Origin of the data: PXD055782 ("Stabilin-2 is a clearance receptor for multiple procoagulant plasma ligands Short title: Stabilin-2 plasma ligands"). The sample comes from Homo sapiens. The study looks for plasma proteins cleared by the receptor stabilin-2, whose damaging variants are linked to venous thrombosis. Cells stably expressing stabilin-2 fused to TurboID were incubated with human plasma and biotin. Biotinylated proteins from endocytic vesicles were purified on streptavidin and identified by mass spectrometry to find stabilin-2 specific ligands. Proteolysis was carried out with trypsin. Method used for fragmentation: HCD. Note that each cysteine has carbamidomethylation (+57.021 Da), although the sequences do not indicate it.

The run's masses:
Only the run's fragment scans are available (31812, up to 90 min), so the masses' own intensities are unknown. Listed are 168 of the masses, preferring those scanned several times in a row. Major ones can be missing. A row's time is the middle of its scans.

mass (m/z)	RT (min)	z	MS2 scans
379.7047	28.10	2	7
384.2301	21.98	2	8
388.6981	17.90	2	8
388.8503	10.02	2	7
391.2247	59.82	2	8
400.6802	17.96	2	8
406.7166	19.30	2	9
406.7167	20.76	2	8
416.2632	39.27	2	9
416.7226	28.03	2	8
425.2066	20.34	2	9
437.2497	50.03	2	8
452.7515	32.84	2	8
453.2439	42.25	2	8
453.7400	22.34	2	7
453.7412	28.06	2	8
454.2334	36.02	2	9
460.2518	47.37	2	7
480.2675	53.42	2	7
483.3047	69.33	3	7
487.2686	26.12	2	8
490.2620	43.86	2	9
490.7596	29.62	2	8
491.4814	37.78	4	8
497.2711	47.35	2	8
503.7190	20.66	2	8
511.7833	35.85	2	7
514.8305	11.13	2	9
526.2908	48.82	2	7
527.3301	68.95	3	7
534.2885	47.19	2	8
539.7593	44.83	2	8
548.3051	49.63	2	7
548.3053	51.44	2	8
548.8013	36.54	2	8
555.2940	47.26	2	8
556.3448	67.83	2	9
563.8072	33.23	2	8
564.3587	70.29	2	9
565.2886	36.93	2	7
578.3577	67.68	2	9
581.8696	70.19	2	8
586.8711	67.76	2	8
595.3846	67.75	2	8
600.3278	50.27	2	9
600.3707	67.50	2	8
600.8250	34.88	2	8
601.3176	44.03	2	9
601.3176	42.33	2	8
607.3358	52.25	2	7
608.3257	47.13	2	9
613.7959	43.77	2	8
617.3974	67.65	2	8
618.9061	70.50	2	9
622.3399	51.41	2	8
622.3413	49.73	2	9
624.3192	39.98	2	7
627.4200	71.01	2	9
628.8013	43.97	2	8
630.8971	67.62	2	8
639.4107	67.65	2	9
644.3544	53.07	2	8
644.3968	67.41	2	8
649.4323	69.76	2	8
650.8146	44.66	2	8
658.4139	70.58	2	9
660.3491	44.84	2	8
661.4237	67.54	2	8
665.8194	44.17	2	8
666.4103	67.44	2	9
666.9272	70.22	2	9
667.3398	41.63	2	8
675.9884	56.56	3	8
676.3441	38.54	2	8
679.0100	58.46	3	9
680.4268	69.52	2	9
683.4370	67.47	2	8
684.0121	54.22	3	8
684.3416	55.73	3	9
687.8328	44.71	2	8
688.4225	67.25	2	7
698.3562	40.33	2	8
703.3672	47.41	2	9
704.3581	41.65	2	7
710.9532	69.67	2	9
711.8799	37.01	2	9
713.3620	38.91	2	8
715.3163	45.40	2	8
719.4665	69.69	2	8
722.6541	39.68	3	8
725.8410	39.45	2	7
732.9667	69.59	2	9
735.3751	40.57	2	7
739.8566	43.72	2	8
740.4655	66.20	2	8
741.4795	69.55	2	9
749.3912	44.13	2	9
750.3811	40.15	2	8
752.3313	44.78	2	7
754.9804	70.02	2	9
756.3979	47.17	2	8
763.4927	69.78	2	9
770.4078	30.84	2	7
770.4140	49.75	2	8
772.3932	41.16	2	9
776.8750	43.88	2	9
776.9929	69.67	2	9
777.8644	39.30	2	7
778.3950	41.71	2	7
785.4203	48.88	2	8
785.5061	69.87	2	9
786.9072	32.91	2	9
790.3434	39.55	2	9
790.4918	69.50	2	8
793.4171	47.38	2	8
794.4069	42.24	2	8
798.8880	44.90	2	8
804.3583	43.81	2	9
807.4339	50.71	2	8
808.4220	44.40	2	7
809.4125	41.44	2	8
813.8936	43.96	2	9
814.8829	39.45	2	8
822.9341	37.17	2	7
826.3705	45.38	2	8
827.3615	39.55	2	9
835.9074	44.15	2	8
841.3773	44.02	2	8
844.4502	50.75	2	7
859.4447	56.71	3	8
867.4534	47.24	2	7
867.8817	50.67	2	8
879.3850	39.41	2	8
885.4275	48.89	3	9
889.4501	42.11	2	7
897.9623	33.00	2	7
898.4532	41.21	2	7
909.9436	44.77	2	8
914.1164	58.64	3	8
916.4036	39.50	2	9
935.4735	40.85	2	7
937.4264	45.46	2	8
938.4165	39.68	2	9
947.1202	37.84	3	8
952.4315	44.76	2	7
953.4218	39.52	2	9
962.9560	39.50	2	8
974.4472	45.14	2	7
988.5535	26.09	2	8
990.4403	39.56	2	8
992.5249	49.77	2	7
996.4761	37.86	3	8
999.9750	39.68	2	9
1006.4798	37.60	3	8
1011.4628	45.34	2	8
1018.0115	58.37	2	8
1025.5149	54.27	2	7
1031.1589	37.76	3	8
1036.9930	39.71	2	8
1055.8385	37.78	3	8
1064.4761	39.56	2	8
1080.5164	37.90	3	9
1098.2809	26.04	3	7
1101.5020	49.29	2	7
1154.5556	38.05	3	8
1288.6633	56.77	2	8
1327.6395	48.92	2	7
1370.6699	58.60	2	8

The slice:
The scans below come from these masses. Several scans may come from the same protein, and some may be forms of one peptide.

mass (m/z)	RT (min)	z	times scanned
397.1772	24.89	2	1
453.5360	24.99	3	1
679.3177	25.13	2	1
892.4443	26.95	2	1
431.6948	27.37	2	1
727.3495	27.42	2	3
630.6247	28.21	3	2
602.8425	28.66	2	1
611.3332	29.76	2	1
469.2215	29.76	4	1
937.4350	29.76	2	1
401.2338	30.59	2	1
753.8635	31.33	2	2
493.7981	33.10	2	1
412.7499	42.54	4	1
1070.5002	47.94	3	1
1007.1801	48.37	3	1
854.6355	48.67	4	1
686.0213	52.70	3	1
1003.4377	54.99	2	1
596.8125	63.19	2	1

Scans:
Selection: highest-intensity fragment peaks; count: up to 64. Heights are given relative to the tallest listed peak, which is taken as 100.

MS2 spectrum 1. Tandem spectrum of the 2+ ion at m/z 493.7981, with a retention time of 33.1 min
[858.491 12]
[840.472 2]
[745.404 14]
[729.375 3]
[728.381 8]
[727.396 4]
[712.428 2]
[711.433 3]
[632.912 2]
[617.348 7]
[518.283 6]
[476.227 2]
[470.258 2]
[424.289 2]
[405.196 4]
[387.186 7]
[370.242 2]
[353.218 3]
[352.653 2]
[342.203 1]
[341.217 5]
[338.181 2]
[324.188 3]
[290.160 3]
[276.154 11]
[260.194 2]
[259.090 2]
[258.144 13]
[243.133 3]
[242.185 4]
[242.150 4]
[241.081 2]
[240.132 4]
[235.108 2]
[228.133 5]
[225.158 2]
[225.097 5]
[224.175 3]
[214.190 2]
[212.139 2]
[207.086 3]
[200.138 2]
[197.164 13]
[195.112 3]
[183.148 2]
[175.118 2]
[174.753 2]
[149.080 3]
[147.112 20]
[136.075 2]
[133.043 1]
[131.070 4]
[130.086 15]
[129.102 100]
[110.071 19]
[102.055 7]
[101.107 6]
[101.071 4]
Fragment matches:
y1: 147.112
y2: 276.154
y3: 405.196
y4: 518.283
y5: 617.348
y6: 745.404
y7: 858.491
b2: 242.185
b3: 370.242
b6: 711.433
b7: 840.472
y1-H2O: 129.102
y1-NH3: 130.086
y2-H2O: 258.144
y3-H2O: 387.186
y6-H2O: 727.396
y6-NH3: 728.381
b2-H2O: 224.175
b2-NH3: 225.158
b3-NH3: 353.218
a1: 101.107
a2: 214.190
internal-VLE-H2O: 324.188
internal-IQV: 341.217
internal-VLE: 342.203
internal-QVLE: 470.258
immonium Q: 101.071
immonium E: 102.055
Best hit: KIQVLEEK, 0.99

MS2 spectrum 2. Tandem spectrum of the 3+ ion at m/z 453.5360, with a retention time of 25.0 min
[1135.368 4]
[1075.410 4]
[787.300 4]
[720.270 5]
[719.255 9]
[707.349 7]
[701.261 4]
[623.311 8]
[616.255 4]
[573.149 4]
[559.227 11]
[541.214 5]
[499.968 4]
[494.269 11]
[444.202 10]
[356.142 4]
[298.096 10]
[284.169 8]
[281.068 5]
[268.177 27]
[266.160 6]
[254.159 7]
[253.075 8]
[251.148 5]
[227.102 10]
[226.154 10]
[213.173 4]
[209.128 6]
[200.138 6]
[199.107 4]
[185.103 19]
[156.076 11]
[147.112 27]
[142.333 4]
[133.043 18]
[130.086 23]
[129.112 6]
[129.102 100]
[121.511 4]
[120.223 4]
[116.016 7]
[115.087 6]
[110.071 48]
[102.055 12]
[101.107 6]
Fragment matches:
y1: 147.112
y2: 284.169
y3: 444.202
y4: 559.227
y5: 719.255
b8: 1075.410
y1-H2O: 129.102
y1-NH3: 130.086
y2-H2O: 266.160
y4-H2O: 541.214
b2-NH3: 268.177
b4-NH3: 494.269
b5-NH3: 623.311
a1: 101.107
internal-PEE: 356.142
internal-CDCH: 573.149
immonium E: 102.055
immonium H: 110.071
immonium R: 129.112
immonium C(cam): 133.043
Best hit: KRPEECDCHK, 0.99

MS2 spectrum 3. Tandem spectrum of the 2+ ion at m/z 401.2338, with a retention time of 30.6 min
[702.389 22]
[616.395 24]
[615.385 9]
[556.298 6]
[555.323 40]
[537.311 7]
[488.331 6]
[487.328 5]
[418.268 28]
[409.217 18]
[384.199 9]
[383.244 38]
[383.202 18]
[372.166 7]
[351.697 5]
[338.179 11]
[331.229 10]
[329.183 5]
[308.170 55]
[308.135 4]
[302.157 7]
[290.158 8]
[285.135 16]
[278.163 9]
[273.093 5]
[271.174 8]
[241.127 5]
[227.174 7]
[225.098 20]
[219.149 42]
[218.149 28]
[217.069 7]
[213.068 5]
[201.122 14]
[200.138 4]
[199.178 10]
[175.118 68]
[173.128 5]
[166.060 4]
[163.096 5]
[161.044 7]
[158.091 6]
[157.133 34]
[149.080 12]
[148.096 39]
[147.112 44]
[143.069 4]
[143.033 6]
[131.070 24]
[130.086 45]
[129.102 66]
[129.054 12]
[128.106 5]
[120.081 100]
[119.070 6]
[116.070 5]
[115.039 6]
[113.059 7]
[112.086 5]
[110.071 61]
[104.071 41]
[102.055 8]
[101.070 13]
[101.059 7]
Fragment matches:
y1: 147.112
y2: 218.149
y3: 331.229
y4: 418.268
y5: 555.323
y5++: 278.163
y6: 702.389
y6++: 351.697
b3: 384.199
y1-H2O: 129.102
y1-NH3: 130.086
y2-H2O: 200.138
y2-NH3: 201.122
y5-H2O: 537.311
a2: 219.149
internal-HSL: 338.179
internal-FHS: 372.166
internal-HSLA: 409.217
immonium H: 110.071
immonium F: 120.081
Best hit: VFHSLAK, 0.99

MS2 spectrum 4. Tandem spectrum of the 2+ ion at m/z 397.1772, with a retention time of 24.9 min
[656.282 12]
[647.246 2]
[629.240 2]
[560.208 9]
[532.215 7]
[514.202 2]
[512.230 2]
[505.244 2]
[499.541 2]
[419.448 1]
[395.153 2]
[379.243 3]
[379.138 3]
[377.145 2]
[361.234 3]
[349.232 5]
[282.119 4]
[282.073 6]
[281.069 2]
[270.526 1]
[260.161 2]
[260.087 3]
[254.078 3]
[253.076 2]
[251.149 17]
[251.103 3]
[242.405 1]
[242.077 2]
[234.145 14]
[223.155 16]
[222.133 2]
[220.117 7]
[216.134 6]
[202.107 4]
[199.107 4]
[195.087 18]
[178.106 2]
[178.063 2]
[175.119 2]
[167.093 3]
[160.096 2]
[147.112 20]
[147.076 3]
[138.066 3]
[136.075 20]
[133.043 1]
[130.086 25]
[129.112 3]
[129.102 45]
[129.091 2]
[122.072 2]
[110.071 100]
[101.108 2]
Fragment matches:
y1: 147.112
y2: 234.145
y4: 512.230
y6: 656.282
b2: 195.087
b3: 282.119
b5: 560.208
b6: 647.246
y1-H2O: 129.102
y1-NH3: 130.086
y2-H2O: 216.134
b4-H2O: 379.138
b6-H2O: 629.240
a2: 167.093
a5: 532.215
internal-GSD-H2O: 242.077
internal-YS: 251.103
internal-GSD: 260.087
immonium K: 101.108
immonium H: 110.071
immonium Y: 136.075
Best hit: HGSDYSK, 0.98

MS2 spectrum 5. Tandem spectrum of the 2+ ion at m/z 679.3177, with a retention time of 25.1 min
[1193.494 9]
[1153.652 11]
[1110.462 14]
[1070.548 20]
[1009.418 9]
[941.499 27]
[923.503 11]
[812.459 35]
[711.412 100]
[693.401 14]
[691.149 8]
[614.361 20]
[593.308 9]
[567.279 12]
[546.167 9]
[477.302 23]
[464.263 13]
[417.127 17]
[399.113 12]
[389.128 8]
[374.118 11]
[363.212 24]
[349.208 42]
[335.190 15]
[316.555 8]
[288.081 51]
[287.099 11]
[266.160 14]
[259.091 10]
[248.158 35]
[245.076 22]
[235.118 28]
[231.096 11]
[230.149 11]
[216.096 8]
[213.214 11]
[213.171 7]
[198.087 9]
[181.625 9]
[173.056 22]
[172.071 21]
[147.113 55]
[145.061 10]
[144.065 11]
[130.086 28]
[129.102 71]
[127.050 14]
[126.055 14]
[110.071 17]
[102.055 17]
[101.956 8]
Fragment matches:
y1: 147.113
y2: 248.158
y3: 349.208
y4: 477.302
y5: 614.361
y6: 711.412
y7: 812.459
y8: 941.499
y9: 1070.548
b2: 173.056
b3: 288.081
b4: 417.127
b5: 546.167
b9: 1009.418
b10: 1110.462
y1-H2O: 129.102
y1-NH3: 130.086
y2-H2O: 230.149
y6-H2O: 693.401
y8-H2O: 923.503
b4-H2O: 399.113
b11-H2O: 1193.494
a2: 145.061
a4: 389.128
internal-ET: 231.096
internal-PH: 235.118
internal-DE: 245.076
internal-EE: 259.091
internal-HK: 266.160
internal-PHK: 363.212
internal-DEE: 374.118
internal-TPHK: 464.263
immonium E: 102.055
immonium H: 110.071
Best hit: N(+0.98)GDEETPHKTTK, 0.98

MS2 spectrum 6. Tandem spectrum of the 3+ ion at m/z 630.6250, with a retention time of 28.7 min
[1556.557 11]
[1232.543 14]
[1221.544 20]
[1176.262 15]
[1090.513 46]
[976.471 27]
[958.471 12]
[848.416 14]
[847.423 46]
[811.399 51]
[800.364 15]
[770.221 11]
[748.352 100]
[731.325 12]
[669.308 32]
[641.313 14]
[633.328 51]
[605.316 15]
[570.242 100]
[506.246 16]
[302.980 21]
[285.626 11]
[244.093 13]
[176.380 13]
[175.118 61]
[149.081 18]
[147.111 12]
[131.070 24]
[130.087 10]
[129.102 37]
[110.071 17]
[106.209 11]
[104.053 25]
Fragment matches:
y1: 175.118
y5: 633.328
y6: 748.352
y7: 847.423
y8: 976.471
y9: 1090.513
y10: 1221.544
b4: 570.242
b4++: 285.626
b5: 669.308
b6: 800.364
y6-NH3: 731.325
y8-H2O: 958.471
b4-CH4SO: 506.246
b5-CH4SO: 605.316
a5: 641.313
internal-NE: 244.093
immonium M: 104.053
immonium H: 110.071
Best hit: M(+15.99)REHVMNEVDTNKDR, 0.99

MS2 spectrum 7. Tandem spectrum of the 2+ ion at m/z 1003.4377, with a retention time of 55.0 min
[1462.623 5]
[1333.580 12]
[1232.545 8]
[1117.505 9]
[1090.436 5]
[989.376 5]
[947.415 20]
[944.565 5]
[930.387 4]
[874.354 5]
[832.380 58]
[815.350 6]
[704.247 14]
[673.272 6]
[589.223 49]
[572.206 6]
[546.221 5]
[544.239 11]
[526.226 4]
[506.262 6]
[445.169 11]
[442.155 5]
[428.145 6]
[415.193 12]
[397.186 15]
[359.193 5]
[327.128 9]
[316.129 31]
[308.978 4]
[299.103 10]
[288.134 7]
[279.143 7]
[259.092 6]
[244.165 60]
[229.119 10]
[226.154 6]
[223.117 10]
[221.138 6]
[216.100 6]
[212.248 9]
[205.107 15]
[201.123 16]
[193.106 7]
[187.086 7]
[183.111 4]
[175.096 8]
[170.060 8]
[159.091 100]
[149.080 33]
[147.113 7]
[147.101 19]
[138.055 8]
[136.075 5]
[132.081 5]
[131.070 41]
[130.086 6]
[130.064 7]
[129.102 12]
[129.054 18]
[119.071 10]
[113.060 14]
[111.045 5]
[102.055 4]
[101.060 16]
Fragment matches:
y1: 147.113
y2: 244.165
y3: 359.193
y4: 506.262
y7: 832.380
y8: 947.415
y10: 1117.505
y11: 1232.545
y12: 1333.580
y13: 1462.623
b2: 229.119
b3: 415.193
b4: 544.239
b5: 673.272
y1-H2O: 129.102
y1-NH3: 130.086
y2-H2O: 226.154
y7-NH3: 815.350
y8-NH3: 930.387
b3-H2O: 397.186
b4-H2O: 526.226
a1: 102.055
a2: 201.123
internal-EE: 259.092
internal-WE-CO: 288.134
internal-WE: 316.129
internal-DPN: 327.128
internal-DPND: 442.155
internal-WEE: 445.169
internal-WEET: 546.221
internal-PNDFD: 589.223
immonium W: 159.091
Best hit: EVWEETDGLDPNDFDPK, 0.99

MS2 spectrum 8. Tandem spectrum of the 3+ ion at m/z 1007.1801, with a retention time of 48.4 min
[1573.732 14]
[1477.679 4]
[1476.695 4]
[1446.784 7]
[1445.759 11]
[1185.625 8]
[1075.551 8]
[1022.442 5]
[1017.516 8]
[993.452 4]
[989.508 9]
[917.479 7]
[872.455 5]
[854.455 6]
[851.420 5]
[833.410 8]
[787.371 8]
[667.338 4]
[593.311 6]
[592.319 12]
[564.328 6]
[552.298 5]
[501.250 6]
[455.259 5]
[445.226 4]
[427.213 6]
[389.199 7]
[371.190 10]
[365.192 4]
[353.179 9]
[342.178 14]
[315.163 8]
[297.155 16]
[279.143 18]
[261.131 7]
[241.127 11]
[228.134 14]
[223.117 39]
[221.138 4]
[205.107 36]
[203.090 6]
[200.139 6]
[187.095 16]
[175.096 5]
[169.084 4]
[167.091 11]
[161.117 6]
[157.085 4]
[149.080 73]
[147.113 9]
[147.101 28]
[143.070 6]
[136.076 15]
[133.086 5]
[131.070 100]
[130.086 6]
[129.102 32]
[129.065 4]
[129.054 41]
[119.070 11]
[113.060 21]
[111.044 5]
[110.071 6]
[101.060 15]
Fragment matches:
y1: 147.113
y4: 552.298
y5: 667.338
y7: 993.452
y12: 1476.695
y13: 1573.732
y13++: 787.371
b2: 228.134
b3: 342.178
b4: 455.259
b5: 592.319
b8: 917.479
b10: 1075.551
b13: 1445.759
y1-H2O: 129.102
y1-NH3: 130.086
b11-H2O: 1185.625
b11-H2O++: 593.311
a2: 200.139
internal-NIH: 365.192
immonium H: 110.071
immonium Y: 136.076
Best hit: VQNIHPVESAKIEPPDTGLYYDEYLK via the M+1 peak, 0.90

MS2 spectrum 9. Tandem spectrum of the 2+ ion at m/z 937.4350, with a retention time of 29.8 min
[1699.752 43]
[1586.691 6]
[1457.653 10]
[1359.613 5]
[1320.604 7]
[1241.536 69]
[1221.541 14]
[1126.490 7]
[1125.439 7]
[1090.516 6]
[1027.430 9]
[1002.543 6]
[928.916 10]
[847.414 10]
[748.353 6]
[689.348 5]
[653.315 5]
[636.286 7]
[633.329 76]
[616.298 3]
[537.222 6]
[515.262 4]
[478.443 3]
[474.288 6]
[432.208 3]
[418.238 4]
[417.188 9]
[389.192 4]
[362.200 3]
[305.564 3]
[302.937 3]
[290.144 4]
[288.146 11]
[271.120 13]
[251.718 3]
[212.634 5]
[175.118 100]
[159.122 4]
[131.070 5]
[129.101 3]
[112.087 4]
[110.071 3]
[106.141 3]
Compared with scan 6, the neutral mass is about 16.00 Da lighter. Shared peaks include that scan's y1, y5, y6, y7, y9 and y10. Shifted by that mass: that scan's b5 to 653.315.
Fragment matches:
y1: 175.118
y2: 290.144
y3: 418.238
y5: 633.329
y6: 748.353
y7: 847.414
y9: 1090.516
y10: 1221.541
y11: 1320.604
y12: 1457.653
y13: 1586.691
b2: 288.146
b3: 417.188
b5: 653.315
b8: 1027.430
b9: 1126.490
b10: 1241.536
b14: 1699.752
y4-NH3: 515.262
y5-NH3: 616.298
b2-NH3: 271.120
b4-NH3: 537.222
b5-NH3: 636.286
a3: 389.192
p-NH3++: 928.916
immonium H: 110.071
immonium R-NH3: 112.087
Best hit: MREHVMNEVDTNKDR, 0.99

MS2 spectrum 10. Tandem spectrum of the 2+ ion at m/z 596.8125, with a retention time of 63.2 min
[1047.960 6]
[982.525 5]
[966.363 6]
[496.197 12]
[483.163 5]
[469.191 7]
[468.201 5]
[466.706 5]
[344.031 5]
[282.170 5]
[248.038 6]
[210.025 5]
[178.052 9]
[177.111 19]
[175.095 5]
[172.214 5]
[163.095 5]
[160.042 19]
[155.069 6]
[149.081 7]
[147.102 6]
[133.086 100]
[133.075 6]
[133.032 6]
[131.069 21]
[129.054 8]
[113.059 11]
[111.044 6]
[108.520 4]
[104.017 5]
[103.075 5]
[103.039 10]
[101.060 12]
Fragment matches: none made
Best hit: no reliable match

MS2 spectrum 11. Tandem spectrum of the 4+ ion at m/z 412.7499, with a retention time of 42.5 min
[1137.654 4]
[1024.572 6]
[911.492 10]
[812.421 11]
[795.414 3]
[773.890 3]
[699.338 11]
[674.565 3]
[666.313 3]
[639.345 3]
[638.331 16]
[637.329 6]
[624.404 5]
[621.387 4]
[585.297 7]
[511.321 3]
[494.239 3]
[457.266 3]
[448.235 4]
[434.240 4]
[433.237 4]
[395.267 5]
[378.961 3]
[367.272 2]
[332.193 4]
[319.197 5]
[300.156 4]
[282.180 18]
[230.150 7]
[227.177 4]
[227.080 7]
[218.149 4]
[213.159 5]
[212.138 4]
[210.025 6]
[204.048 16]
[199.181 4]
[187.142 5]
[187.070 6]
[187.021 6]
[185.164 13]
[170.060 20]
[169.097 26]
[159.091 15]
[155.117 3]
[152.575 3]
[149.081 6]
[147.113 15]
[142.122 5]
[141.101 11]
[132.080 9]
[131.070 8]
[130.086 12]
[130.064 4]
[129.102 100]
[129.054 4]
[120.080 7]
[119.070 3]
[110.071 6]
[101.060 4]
Fragment matches:
y1: 147.113
y2: 218.149
y3: 319.197
y4: 448.235
y5: 585.297
y6: 699.338
y7: 812.421
y8: 911.492
y9: 1024.572
y10: 1137.654
b5: 511.321
b6: 624.404
y1-H2O: 129.102
y1-NH3: 130.086
a2: 187.142
internal-PAL: 282.180
immonium H: 110.071
Best hit: ITKPALLVLNHETAK, 0.99

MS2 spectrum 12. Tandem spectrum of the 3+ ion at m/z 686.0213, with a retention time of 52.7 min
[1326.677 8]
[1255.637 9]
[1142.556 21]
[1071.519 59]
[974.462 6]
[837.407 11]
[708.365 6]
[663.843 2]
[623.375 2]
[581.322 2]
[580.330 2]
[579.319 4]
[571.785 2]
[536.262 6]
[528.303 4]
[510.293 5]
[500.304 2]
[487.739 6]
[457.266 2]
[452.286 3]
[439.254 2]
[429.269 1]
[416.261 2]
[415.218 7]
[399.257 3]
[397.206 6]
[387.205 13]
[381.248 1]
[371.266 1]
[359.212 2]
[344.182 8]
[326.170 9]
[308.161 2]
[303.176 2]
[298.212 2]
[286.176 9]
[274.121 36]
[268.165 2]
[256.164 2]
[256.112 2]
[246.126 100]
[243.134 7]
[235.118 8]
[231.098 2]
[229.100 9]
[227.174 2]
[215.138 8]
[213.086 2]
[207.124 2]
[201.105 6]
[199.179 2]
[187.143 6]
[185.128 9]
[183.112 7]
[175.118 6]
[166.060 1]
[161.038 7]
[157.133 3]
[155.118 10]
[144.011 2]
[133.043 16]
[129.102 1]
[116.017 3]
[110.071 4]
Fragment matches:
y1: 175.118
y2: 303.176
y3: 416.261
y4: 579.319
y5: 708.365
y6: 837.407
y7: 974.462
y7++: 487.739
y8: 1071.519
y8++: 536.262
y9: 1142.556
y9++: 571.785
y10: 1255.637
y11: 1326.677
y11++: 663.843
b2: 274.121
b3: 387.205
b2-H2O: 256.112
a1: 133.043
a2: 246.126
a3: 359.212
internal-LA-CO: 157.133
internal-LA: 185.128
internal-TL-CO: 187.143
internal-LL-CO: 199.179
internal-PH-CO: 207.124
internal-ET-H2O: 213.086
internal-TL: 215.138
internal-LL: 227.174
internal-ET: 231.098
internal-PH: 235.118
internal-LE: 243.134
internal-ALA: 256.164
internal-TLA-H2O: 268.165
internal-TLA: 286.176
internal-LAL: 298.212
internal-LET-H2O: 326.170
internal-LET: 344.182
internal-TLAL: 399.257
internal-ETLA: 415.218
internal-LLET: 457.266
immonium H: 110.071
Best hit: CLLETLALAPHEEYIQR, 0.99

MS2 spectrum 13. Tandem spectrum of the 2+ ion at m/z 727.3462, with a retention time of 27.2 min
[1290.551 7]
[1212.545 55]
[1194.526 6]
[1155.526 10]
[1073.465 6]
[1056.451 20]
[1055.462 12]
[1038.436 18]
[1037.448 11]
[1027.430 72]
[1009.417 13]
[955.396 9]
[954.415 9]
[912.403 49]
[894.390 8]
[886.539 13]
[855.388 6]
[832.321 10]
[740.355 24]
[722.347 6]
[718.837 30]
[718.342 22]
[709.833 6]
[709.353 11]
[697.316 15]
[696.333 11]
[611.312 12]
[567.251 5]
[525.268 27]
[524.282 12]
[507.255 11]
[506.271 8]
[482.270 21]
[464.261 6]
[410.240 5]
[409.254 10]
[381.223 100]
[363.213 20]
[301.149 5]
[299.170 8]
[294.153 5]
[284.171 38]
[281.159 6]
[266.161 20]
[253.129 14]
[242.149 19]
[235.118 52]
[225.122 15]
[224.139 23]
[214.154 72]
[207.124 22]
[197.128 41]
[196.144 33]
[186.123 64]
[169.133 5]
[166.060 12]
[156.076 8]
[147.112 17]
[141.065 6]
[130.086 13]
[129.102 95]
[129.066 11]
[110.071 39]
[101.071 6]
Fragment matches:
y1: 147.112
y2: 284.171
y3: 381.223
y4: 482.270
y5: 611.312
y6: 740.355
y7: 855.388
y8: 912.403
y9: 1027.430
y10: 1155.526
y11: 1212.545
b2: 242.149
b3: 299.170
b10: 1073.465
y1-H2O: 129.102
y1-NH3: 130.086
y2-H2O: 266.161
y3-H2O: 363.213
y4-H2O: 464.261
y6-H2O: 722.347
y8-H2O: 894.390
y9-H2O: 1009.417
y11-H2O: 1194.526
b2-H2O: 224.139
b2-NH3: 225.122
b3-H2O: 281.159
b4-H2O: 409.254
b4-NH3: 410.240
b5-H2O: 524.282
b5-NH3: 525.268
b7-H2O: 696.333
b7-NH3: 697.316
b9-H2O: 954.415
b9-NH3: 955.396
b10-H2O: 1055.462
b10-NH3: 1056.451
b12-NH3: 1290.551
a1: 101.071
a2: 214.154
p-H2O++: 718.342
p-NH3++: 718.837
internal-GK: 186.123
internal-PH-CO: 207.124
internal-PH: 235.118
internal-GKN(+0.98): 301.149
immonium H: 110.071
Best hit: QLGKN(+0.98)GDEETPHK, 0.99

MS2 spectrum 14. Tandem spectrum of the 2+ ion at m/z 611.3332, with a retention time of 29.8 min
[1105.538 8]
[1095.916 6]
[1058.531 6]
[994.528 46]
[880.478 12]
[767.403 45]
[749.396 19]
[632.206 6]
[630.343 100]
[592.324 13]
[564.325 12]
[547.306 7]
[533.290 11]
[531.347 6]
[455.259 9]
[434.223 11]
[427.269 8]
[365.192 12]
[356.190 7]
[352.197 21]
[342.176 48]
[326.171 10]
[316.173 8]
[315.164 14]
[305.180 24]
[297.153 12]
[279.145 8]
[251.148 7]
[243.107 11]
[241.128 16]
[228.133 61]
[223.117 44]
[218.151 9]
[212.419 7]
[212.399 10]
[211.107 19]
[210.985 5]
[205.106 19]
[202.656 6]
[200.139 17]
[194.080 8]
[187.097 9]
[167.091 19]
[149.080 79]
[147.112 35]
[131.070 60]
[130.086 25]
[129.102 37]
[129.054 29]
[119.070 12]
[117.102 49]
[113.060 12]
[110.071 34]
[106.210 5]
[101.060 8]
Fragment matches:
y1: 147.112
y2: 218.151
y3: 305.180
y4: 434.223
y5: 533.290
y6: 630.343
y7: 767.403
y8: 880.478
y9: 994.528
b2: 228.133
b3: 342.176
b4: 455.259
b5: 592.324
y1-H2O: 129.102
y1-NH3: 130.086
y7-H2O: 749.396
b2-NH3: 211.107
b10-NH3: 1058.531
a2: 200.139
a5: 564.325
internal-QN: 243.107
internal-IH: 251.148
internal-PVE: 326.171
internal-QNI: 356.190
internal-NIH: 365.192
immonium H: 110.071
Best hit: VQNIHPVESAK, 0.99

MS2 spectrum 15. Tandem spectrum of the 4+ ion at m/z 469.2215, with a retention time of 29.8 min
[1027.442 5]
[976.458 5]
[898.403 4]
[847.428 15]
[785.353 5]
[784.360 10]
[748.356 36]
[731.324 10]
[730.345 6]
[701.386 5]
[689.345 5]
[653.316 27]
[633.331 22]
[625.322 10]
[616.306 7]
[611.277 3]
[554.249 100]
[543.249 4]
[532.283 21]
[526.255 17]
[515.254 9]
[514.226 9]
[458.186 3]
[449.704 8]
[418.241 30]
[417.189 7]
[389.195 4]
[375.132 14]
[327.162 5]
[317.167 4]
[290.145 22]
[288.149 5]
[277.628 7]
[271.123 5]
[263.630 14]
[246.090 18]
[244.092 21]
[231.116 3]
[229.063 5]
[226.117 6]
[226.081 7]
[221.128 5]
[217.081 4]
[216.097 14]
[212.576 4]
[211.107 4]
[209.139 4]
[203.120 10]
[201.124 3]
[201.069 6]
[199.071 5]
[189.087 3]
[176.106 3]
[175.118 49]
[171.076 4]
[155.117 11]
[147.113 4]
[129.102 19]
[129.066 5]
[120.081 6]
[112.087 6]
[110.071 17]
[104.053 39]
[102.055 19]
The same neutral mass as scan 9, at another charge and at about the same time. The peaks in common include that scan's b5, b8, y1, y2, y3, y5, y6 and y7.
Fragment matches:
y1: 175.118
y2: 290.145
y3: 418.241
y4: 532.283
y5: 633.331
y5++: 317.167
y6: 748.356
y7: 847.428
y8: 976.458
y10++: 611.277
b2: 288.149
b3: 417.189
b4: 554.249
b4++: 277.628
b5: 653.316
b5++: 327.162
b6: 784.360
b7: 898.403
b7++: 449.704
b8: 1027.442
b8++: 514.226
y4-NH3: 515.254
y5-NH3: 616.306
y6-H2O: 730.345
y6-NH3: 731.324
y13-NH3++: 785.353
b2-NH3: 271.123
a3: 389.195
a4: 526.255
a5: 625.322
internal-DT-CO: 189.087
internal-DT-H2O: 199.071
internal-VM-CO: 203.120
internal-TN: 216.097
internal-DT: 217.081
internal-NE-H2O: 226.081
internal-VM: 231.116
internal-NE: 244.092
internal-MN: 246.090
internal-MNE: 375.132
internal-NEVD: 458.186
immonium E: 102.055
immonium M: 104.053
immonium H: 110.071
immonium R-NH3: 112.087
Best hit: MREHVMNEVDTNKDR, 0.99

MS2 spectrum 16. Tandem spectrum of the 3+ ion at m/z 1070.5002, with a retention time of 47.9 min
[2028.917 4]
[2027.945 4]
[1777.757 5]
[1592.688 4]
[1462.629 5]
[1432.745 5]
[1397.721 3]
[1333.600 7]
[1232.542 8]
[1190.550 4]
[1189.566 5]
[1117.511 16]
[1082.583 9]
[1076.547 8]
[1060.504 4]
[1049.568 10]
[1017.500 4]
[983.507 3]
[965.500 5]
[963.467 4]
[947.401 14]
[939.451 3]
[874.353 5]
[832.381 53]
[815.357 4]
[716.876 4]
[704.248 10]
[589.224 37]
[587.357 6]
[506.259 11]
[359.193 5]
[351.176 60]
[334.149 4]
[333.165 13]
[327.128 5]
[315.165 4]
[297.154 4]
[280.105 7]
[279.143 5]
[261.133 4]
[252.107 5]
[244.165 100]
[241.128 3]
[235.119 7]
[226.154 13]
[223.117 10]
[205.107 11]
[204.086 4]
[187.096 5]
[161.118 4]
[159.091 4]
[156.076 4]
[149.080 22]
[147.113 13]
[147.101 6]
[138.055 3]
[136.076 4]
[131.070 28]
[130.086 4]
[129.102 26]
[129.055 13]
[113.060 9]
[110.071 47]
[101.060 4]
Compared with scan 7, the neutral mass is about 1203.62 Da heavier. Shared peaks include that scan's y3, y4, y7, y8, y10, y11, y12 and y13. Moved by the same mass: scan 7's b2 to 1432.745 (b13 here).
Fragment matches:
y1: 147.113
y2: 244.165
y3: 359.193
y4: 506.259
y7: 832.381
y8: 947.401
y9: 1060.504
y10: 1117.511
y11: 1232.542
y12: 1333.600
y13: 1462.629
y15: 1777.757
b3: 351.176
b9: 963.467
b10: 1076.547
b13: 1432.745
b13++: 716.876
b21++: 1189.566
y1-H2O: 129.102
y1-NH3: 130.086
y2-H2O: 226.154
y7-NH3: 815.357
b3-H2O: 333.165
b3-NH3: 334.149
internal-HP: 235.119
internal-NH: 252.107
internal-DPN: 327.128
internal-PNDFD: 589.224
immonium H: 110.071
immonium W: 159.091
Best hit: VNHPGSKDQLKEVWEETDGLDPNDFDPK, 0.99

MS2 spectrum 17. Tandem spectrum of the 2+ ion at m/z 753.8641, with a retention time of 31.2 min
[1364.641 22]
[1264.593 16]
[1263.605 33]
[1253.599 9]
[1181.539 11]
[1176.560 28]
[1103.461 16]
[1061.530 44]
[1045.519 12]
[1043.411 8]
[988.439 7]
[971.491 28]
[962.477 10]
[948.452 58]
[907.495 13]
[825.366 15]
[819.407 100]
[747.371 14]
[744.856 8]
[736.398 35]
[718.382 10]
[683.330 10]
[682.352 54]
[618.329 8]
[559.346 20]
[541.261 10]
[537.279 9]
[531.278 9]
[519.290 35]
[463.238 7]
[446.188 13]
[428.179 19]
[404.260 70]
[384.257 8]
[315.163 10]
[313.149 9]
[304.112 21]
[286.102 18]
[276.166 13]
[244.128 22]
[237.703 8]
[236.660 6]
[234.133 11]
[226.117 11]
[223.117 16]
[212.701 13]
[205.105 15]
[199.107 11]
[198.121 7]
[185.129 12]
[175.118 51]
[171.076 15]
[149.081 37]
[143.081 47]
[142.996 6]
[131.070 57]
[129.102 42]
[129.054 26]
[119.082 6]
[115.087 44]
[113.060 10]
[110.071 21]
Fragment matches:
y1: 175.118
y2: 276.166
y3: 404.260
y4: 519.290
y5: 682.352
y6: 819.407
y7: 948.452
y8: 1061.530
y8++: 531.278
y9: 1176.560
y10: 1263.605
y11: 1364.641
b2: 143.081
b3: 244.128
b5: 446.188
b8: 825.366
b9: 988.439
b10: 1103.461
b3-H2O: 226.117
b4-H2O: 313.149
b5-H2O: 428.179
b6-H2O: 541.261
a2: 115.087
p-H2O++: 744.856
internal-TSD-H2O: 286.102
internal-TSD: 304.112
immonium H: 110.071
Best hit: AATSDLEHYDKTR, 0.99

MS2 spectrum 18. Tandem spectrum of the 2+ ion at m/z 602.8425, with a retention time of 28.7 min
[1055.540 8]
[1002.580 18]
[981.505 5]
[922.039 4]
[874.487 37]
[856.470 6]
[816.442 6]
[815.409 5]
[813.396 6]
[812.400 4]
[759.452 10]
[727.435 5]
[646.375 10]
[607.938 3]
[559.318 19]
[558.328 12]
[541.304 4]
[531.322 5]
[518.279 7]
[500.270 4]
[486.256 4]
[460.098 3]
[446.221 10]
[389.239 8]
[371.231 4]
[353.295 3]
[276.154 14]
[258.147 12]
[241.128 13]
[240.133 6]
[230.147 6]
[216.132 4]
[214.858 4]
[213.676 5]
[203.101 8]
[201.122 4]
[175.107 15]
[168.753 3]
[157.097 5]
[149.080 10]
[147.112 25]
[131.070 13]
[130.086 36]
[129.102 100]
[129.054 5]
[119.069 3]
Fragment matches:
y1: 147.112
y2: 276.154
y3: 389.239
y4: 518.279
y5: 646.375
y6: 759.452
y7: 874.487
y8: 1002.580
b2: 203.101
b4: 446.221
b7: 816.442
y1-H2O: 129.102
y1-NH3: 130.086
y2-H2O: 258.147
y3-H2O: 371.231
y4-H2O: 500.270
y7-H2O: 856.470
b5-H2O: 541.304
a2: 175.107
internal-TK: 230.147
internal-DIKE: 486.256
Best hit: TTKDIKEIEK, 0.99

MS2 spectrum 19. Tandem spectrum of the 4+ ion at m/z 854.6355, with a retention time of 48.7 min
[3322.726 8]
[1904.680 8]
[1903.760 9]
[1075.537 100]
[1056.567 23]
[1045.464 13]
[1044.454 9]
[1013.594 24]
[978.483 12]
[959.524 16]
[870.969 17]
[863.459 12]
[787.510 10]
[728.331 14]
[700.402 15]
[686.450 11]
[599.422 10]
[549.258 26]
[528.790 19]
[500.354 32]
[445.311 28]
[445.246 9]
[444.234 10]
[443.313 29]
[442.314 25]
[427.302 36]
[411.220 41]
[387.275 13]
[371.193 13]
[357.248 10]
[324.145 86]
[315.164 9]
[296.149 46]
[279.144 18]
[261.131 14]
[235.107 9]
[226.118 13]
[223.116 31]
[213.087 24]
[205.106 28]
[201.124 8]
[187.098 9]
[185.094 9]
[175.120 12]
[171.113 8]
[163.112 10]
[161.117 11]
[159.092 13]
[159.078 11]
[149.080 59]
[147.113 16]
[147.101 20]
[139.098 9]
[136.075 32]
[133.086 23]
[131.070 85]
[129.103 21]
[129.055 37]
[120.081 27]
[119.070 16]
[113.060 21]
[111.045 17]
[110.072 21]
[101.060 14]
Fragment matches:
y1: 147.113
y3: 357.248
y7: 700.402
y8: 863.459
y9: 978.483
y10: 1075.537
b2: 324.145
b5: 549.258
y1-H2O: 129.103
a2: 296.149
internal-PGA: 226.118
immonium H: 110.072
immonium F: 120.081
immonium Y: 136.075
immonium W: 159.092
Best hit: HWPGAPEDQDDKDGGDFSGTGGLPDYSAANPIK via the M+1 peak, 0.90

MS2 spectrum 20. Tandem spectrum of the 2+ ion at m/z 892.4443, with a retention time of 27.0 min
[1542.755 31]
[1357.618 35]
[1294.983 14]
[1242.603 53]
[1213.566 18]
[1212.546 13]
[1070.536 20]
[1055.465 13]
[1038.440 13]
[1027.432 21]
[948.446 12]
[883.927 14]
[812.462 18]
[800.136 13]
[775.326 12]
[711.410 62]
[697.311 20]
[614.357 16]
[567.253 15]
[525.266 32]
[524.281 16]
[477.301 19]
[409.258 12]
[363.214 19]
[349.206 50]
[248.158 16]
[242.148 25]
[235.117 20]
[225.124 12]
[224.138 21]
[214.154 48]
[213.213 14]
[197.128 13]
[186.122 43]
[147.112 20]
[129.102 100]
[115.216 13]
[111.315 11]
Against scan 13, the neutral mass is about 330.20 Da heavier. Recurring here: that scan's b2 and y1. Shifted by that mass: scan 13's y2 to 614.357 (y5 here), y3 to 711.410 (y6 here), y4 to 812.462 (y7 here), y6 to 1070.536 (y9 here), y8 to 1242.603 (y11 here).
Fragment matches:
y1: 147.112
y2: 248.158
y3: 349.206
y4: 477.301
y5: 614.357
y6: 711.410
y7: 812.462
y9: 1070.536
y11: 1242.603
y12: 1357.618
b2: 242.148
y1-H2O: 129.102
b2-H2O: 224.138
b2-NH3: 225.124
b4-H2O: 409.258
b5-H2O: 524.281
b5-NH3: 525.266
b7-NH3: 697.311
b10-H2O: 1055.465
a2: 214.154
p-NH3++: 883.927
internal-GK: 186.122
internal-PH: 235.117
internal-PHK: 363.214
Best hit: QLGKN(+0.98)GDEETPHKTTK, 0.90

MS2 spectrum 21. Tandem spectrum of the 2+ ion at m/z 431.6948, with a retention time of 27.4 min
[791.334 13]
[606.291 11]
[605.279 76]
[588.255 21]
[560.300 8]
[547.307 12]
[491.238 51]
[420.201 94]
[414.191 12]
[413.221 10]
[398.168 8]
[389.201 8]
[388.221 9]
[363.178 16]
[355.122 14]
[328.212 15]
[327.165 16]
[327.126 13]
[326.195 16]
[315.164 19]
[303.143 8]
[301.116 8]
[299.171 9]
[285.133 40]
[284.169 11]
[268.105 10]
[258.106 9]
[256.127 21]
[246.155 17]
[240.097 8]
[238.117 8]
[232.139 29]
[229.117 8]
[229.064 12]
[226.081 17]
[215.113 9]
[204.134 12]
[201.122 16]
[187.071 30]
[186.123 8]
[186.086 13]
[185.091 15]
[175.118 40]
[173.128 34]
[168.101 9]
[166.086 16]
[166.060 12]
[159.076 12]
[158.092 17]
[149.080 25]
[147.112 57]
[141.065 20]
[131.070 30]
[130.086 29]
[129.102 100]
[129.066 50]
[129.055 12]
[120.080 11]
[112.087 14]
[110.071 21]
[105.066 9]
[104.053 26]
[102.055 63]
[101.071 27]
Fragment matches:
y1: 175.118
y2: 232.139
y3: 363.178
y4: 420.201
y5: 491.238
y6: 605.279
y6++: 303.143
y8: 791.334
b2: 129.066
b3: 258.106
y1-NH3: 158.092
y2-NH3: 215.113
y6-NH3: 588.255
b3-H2O: 240.097
b4-NH3: 355.122
a2: 101.071
immonium E: 102.055
immonium M: 104.053
immonium R-NH3: 112.087
Best hit: AGENAGMGR, 0.99

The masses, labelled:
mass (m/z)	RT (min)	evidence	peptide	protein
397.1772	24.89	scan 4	HGSDYSK	SULF2
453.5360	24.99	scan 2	KRPEECDCHK	SULF2
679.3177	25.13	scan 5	N(+0.98)GDEETPHKTTK	TMTC3
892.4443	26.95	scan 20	QLGKN(+0.98)GDEETPHKTTK	TMTC3
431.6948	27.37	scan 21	AGENAGMGR	EMILIN2
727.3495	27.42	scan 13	QLGKN(+0.98)GDEETPHK	TMTC3
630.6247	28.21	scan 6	M(+15.99)REHVMNEVDTNKDR	NUCB2
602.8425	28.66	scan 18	TTKDIKEIEK	TMTC3
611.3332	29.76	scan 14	VQNIHPVESAK	NUCB2
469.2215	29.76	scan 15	MREHVMNEVDTNKDR	NUCB2
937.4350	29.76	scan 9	MREHVMNEVDTNKDR	NUCB2
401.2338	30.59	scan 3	VFHSLAK	CETP
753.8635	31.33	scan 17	AATSDLEHYDKTR	NUCB2
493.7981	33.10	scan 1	KIQVLEEK	EMILIN2
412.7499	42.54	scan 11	ITKPALLVLNHETAK	CETP
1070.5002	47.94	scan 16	VNHPGSKDQLKEVWEETDGLDPNDFDPK	NUCB2
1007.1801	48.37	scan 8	VQNIHPVESAKIEPPDTGLYYDEYLK via the M+1 peak	NUCB2
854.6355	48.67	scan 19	HWPGAPEDQDDKDGGDFSGTGGLPDYSAANPIK via the M+1 peak	SULF2
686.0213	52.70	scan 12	CLLETLALAPHEEYIQR	TMTC3
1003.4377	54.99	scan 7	EVWEETDGLDPNDFDPK	NUCB2
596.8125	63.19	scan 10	unlabelled	-

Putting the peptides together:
- Scans 1 and 21: 2 peptides of EMILIN-2 (EMILIN2, Q9BXX0). These scans cover residues 183-190 and 634-642 of its 1053 residues.
- Scans 2, 4 and 19: 3 peptides of Extracellular sulfatase Sulf-2 (SULF2, Q8IWU5). These scans cover residues 183-189, 566-598 and 655-664 of its 870 residues.
- Scans 3 and 11: 2 peptides of Cholesteryl ester transfer protein (CETP, P11597). These scans cover residues 32-46 and 286-292 of its 493 residues.
- Scans 5, 12, 13, 18 and 20: 5 peptides of Protein O-mannosyl-transferase TMTC3 (TMTC3, Q6ZXV5). These scans cover residues 794-810 and 874-896 of its 915 residues.
- Scans 6, 7, 8, 9, 14, 15, 16 and 17: 6 peptides of Nucleobindin-2 (NUCB2, P80303). These scans cover residues 34-59, 161-173, 220-247 and 297-311 of its 420 residues.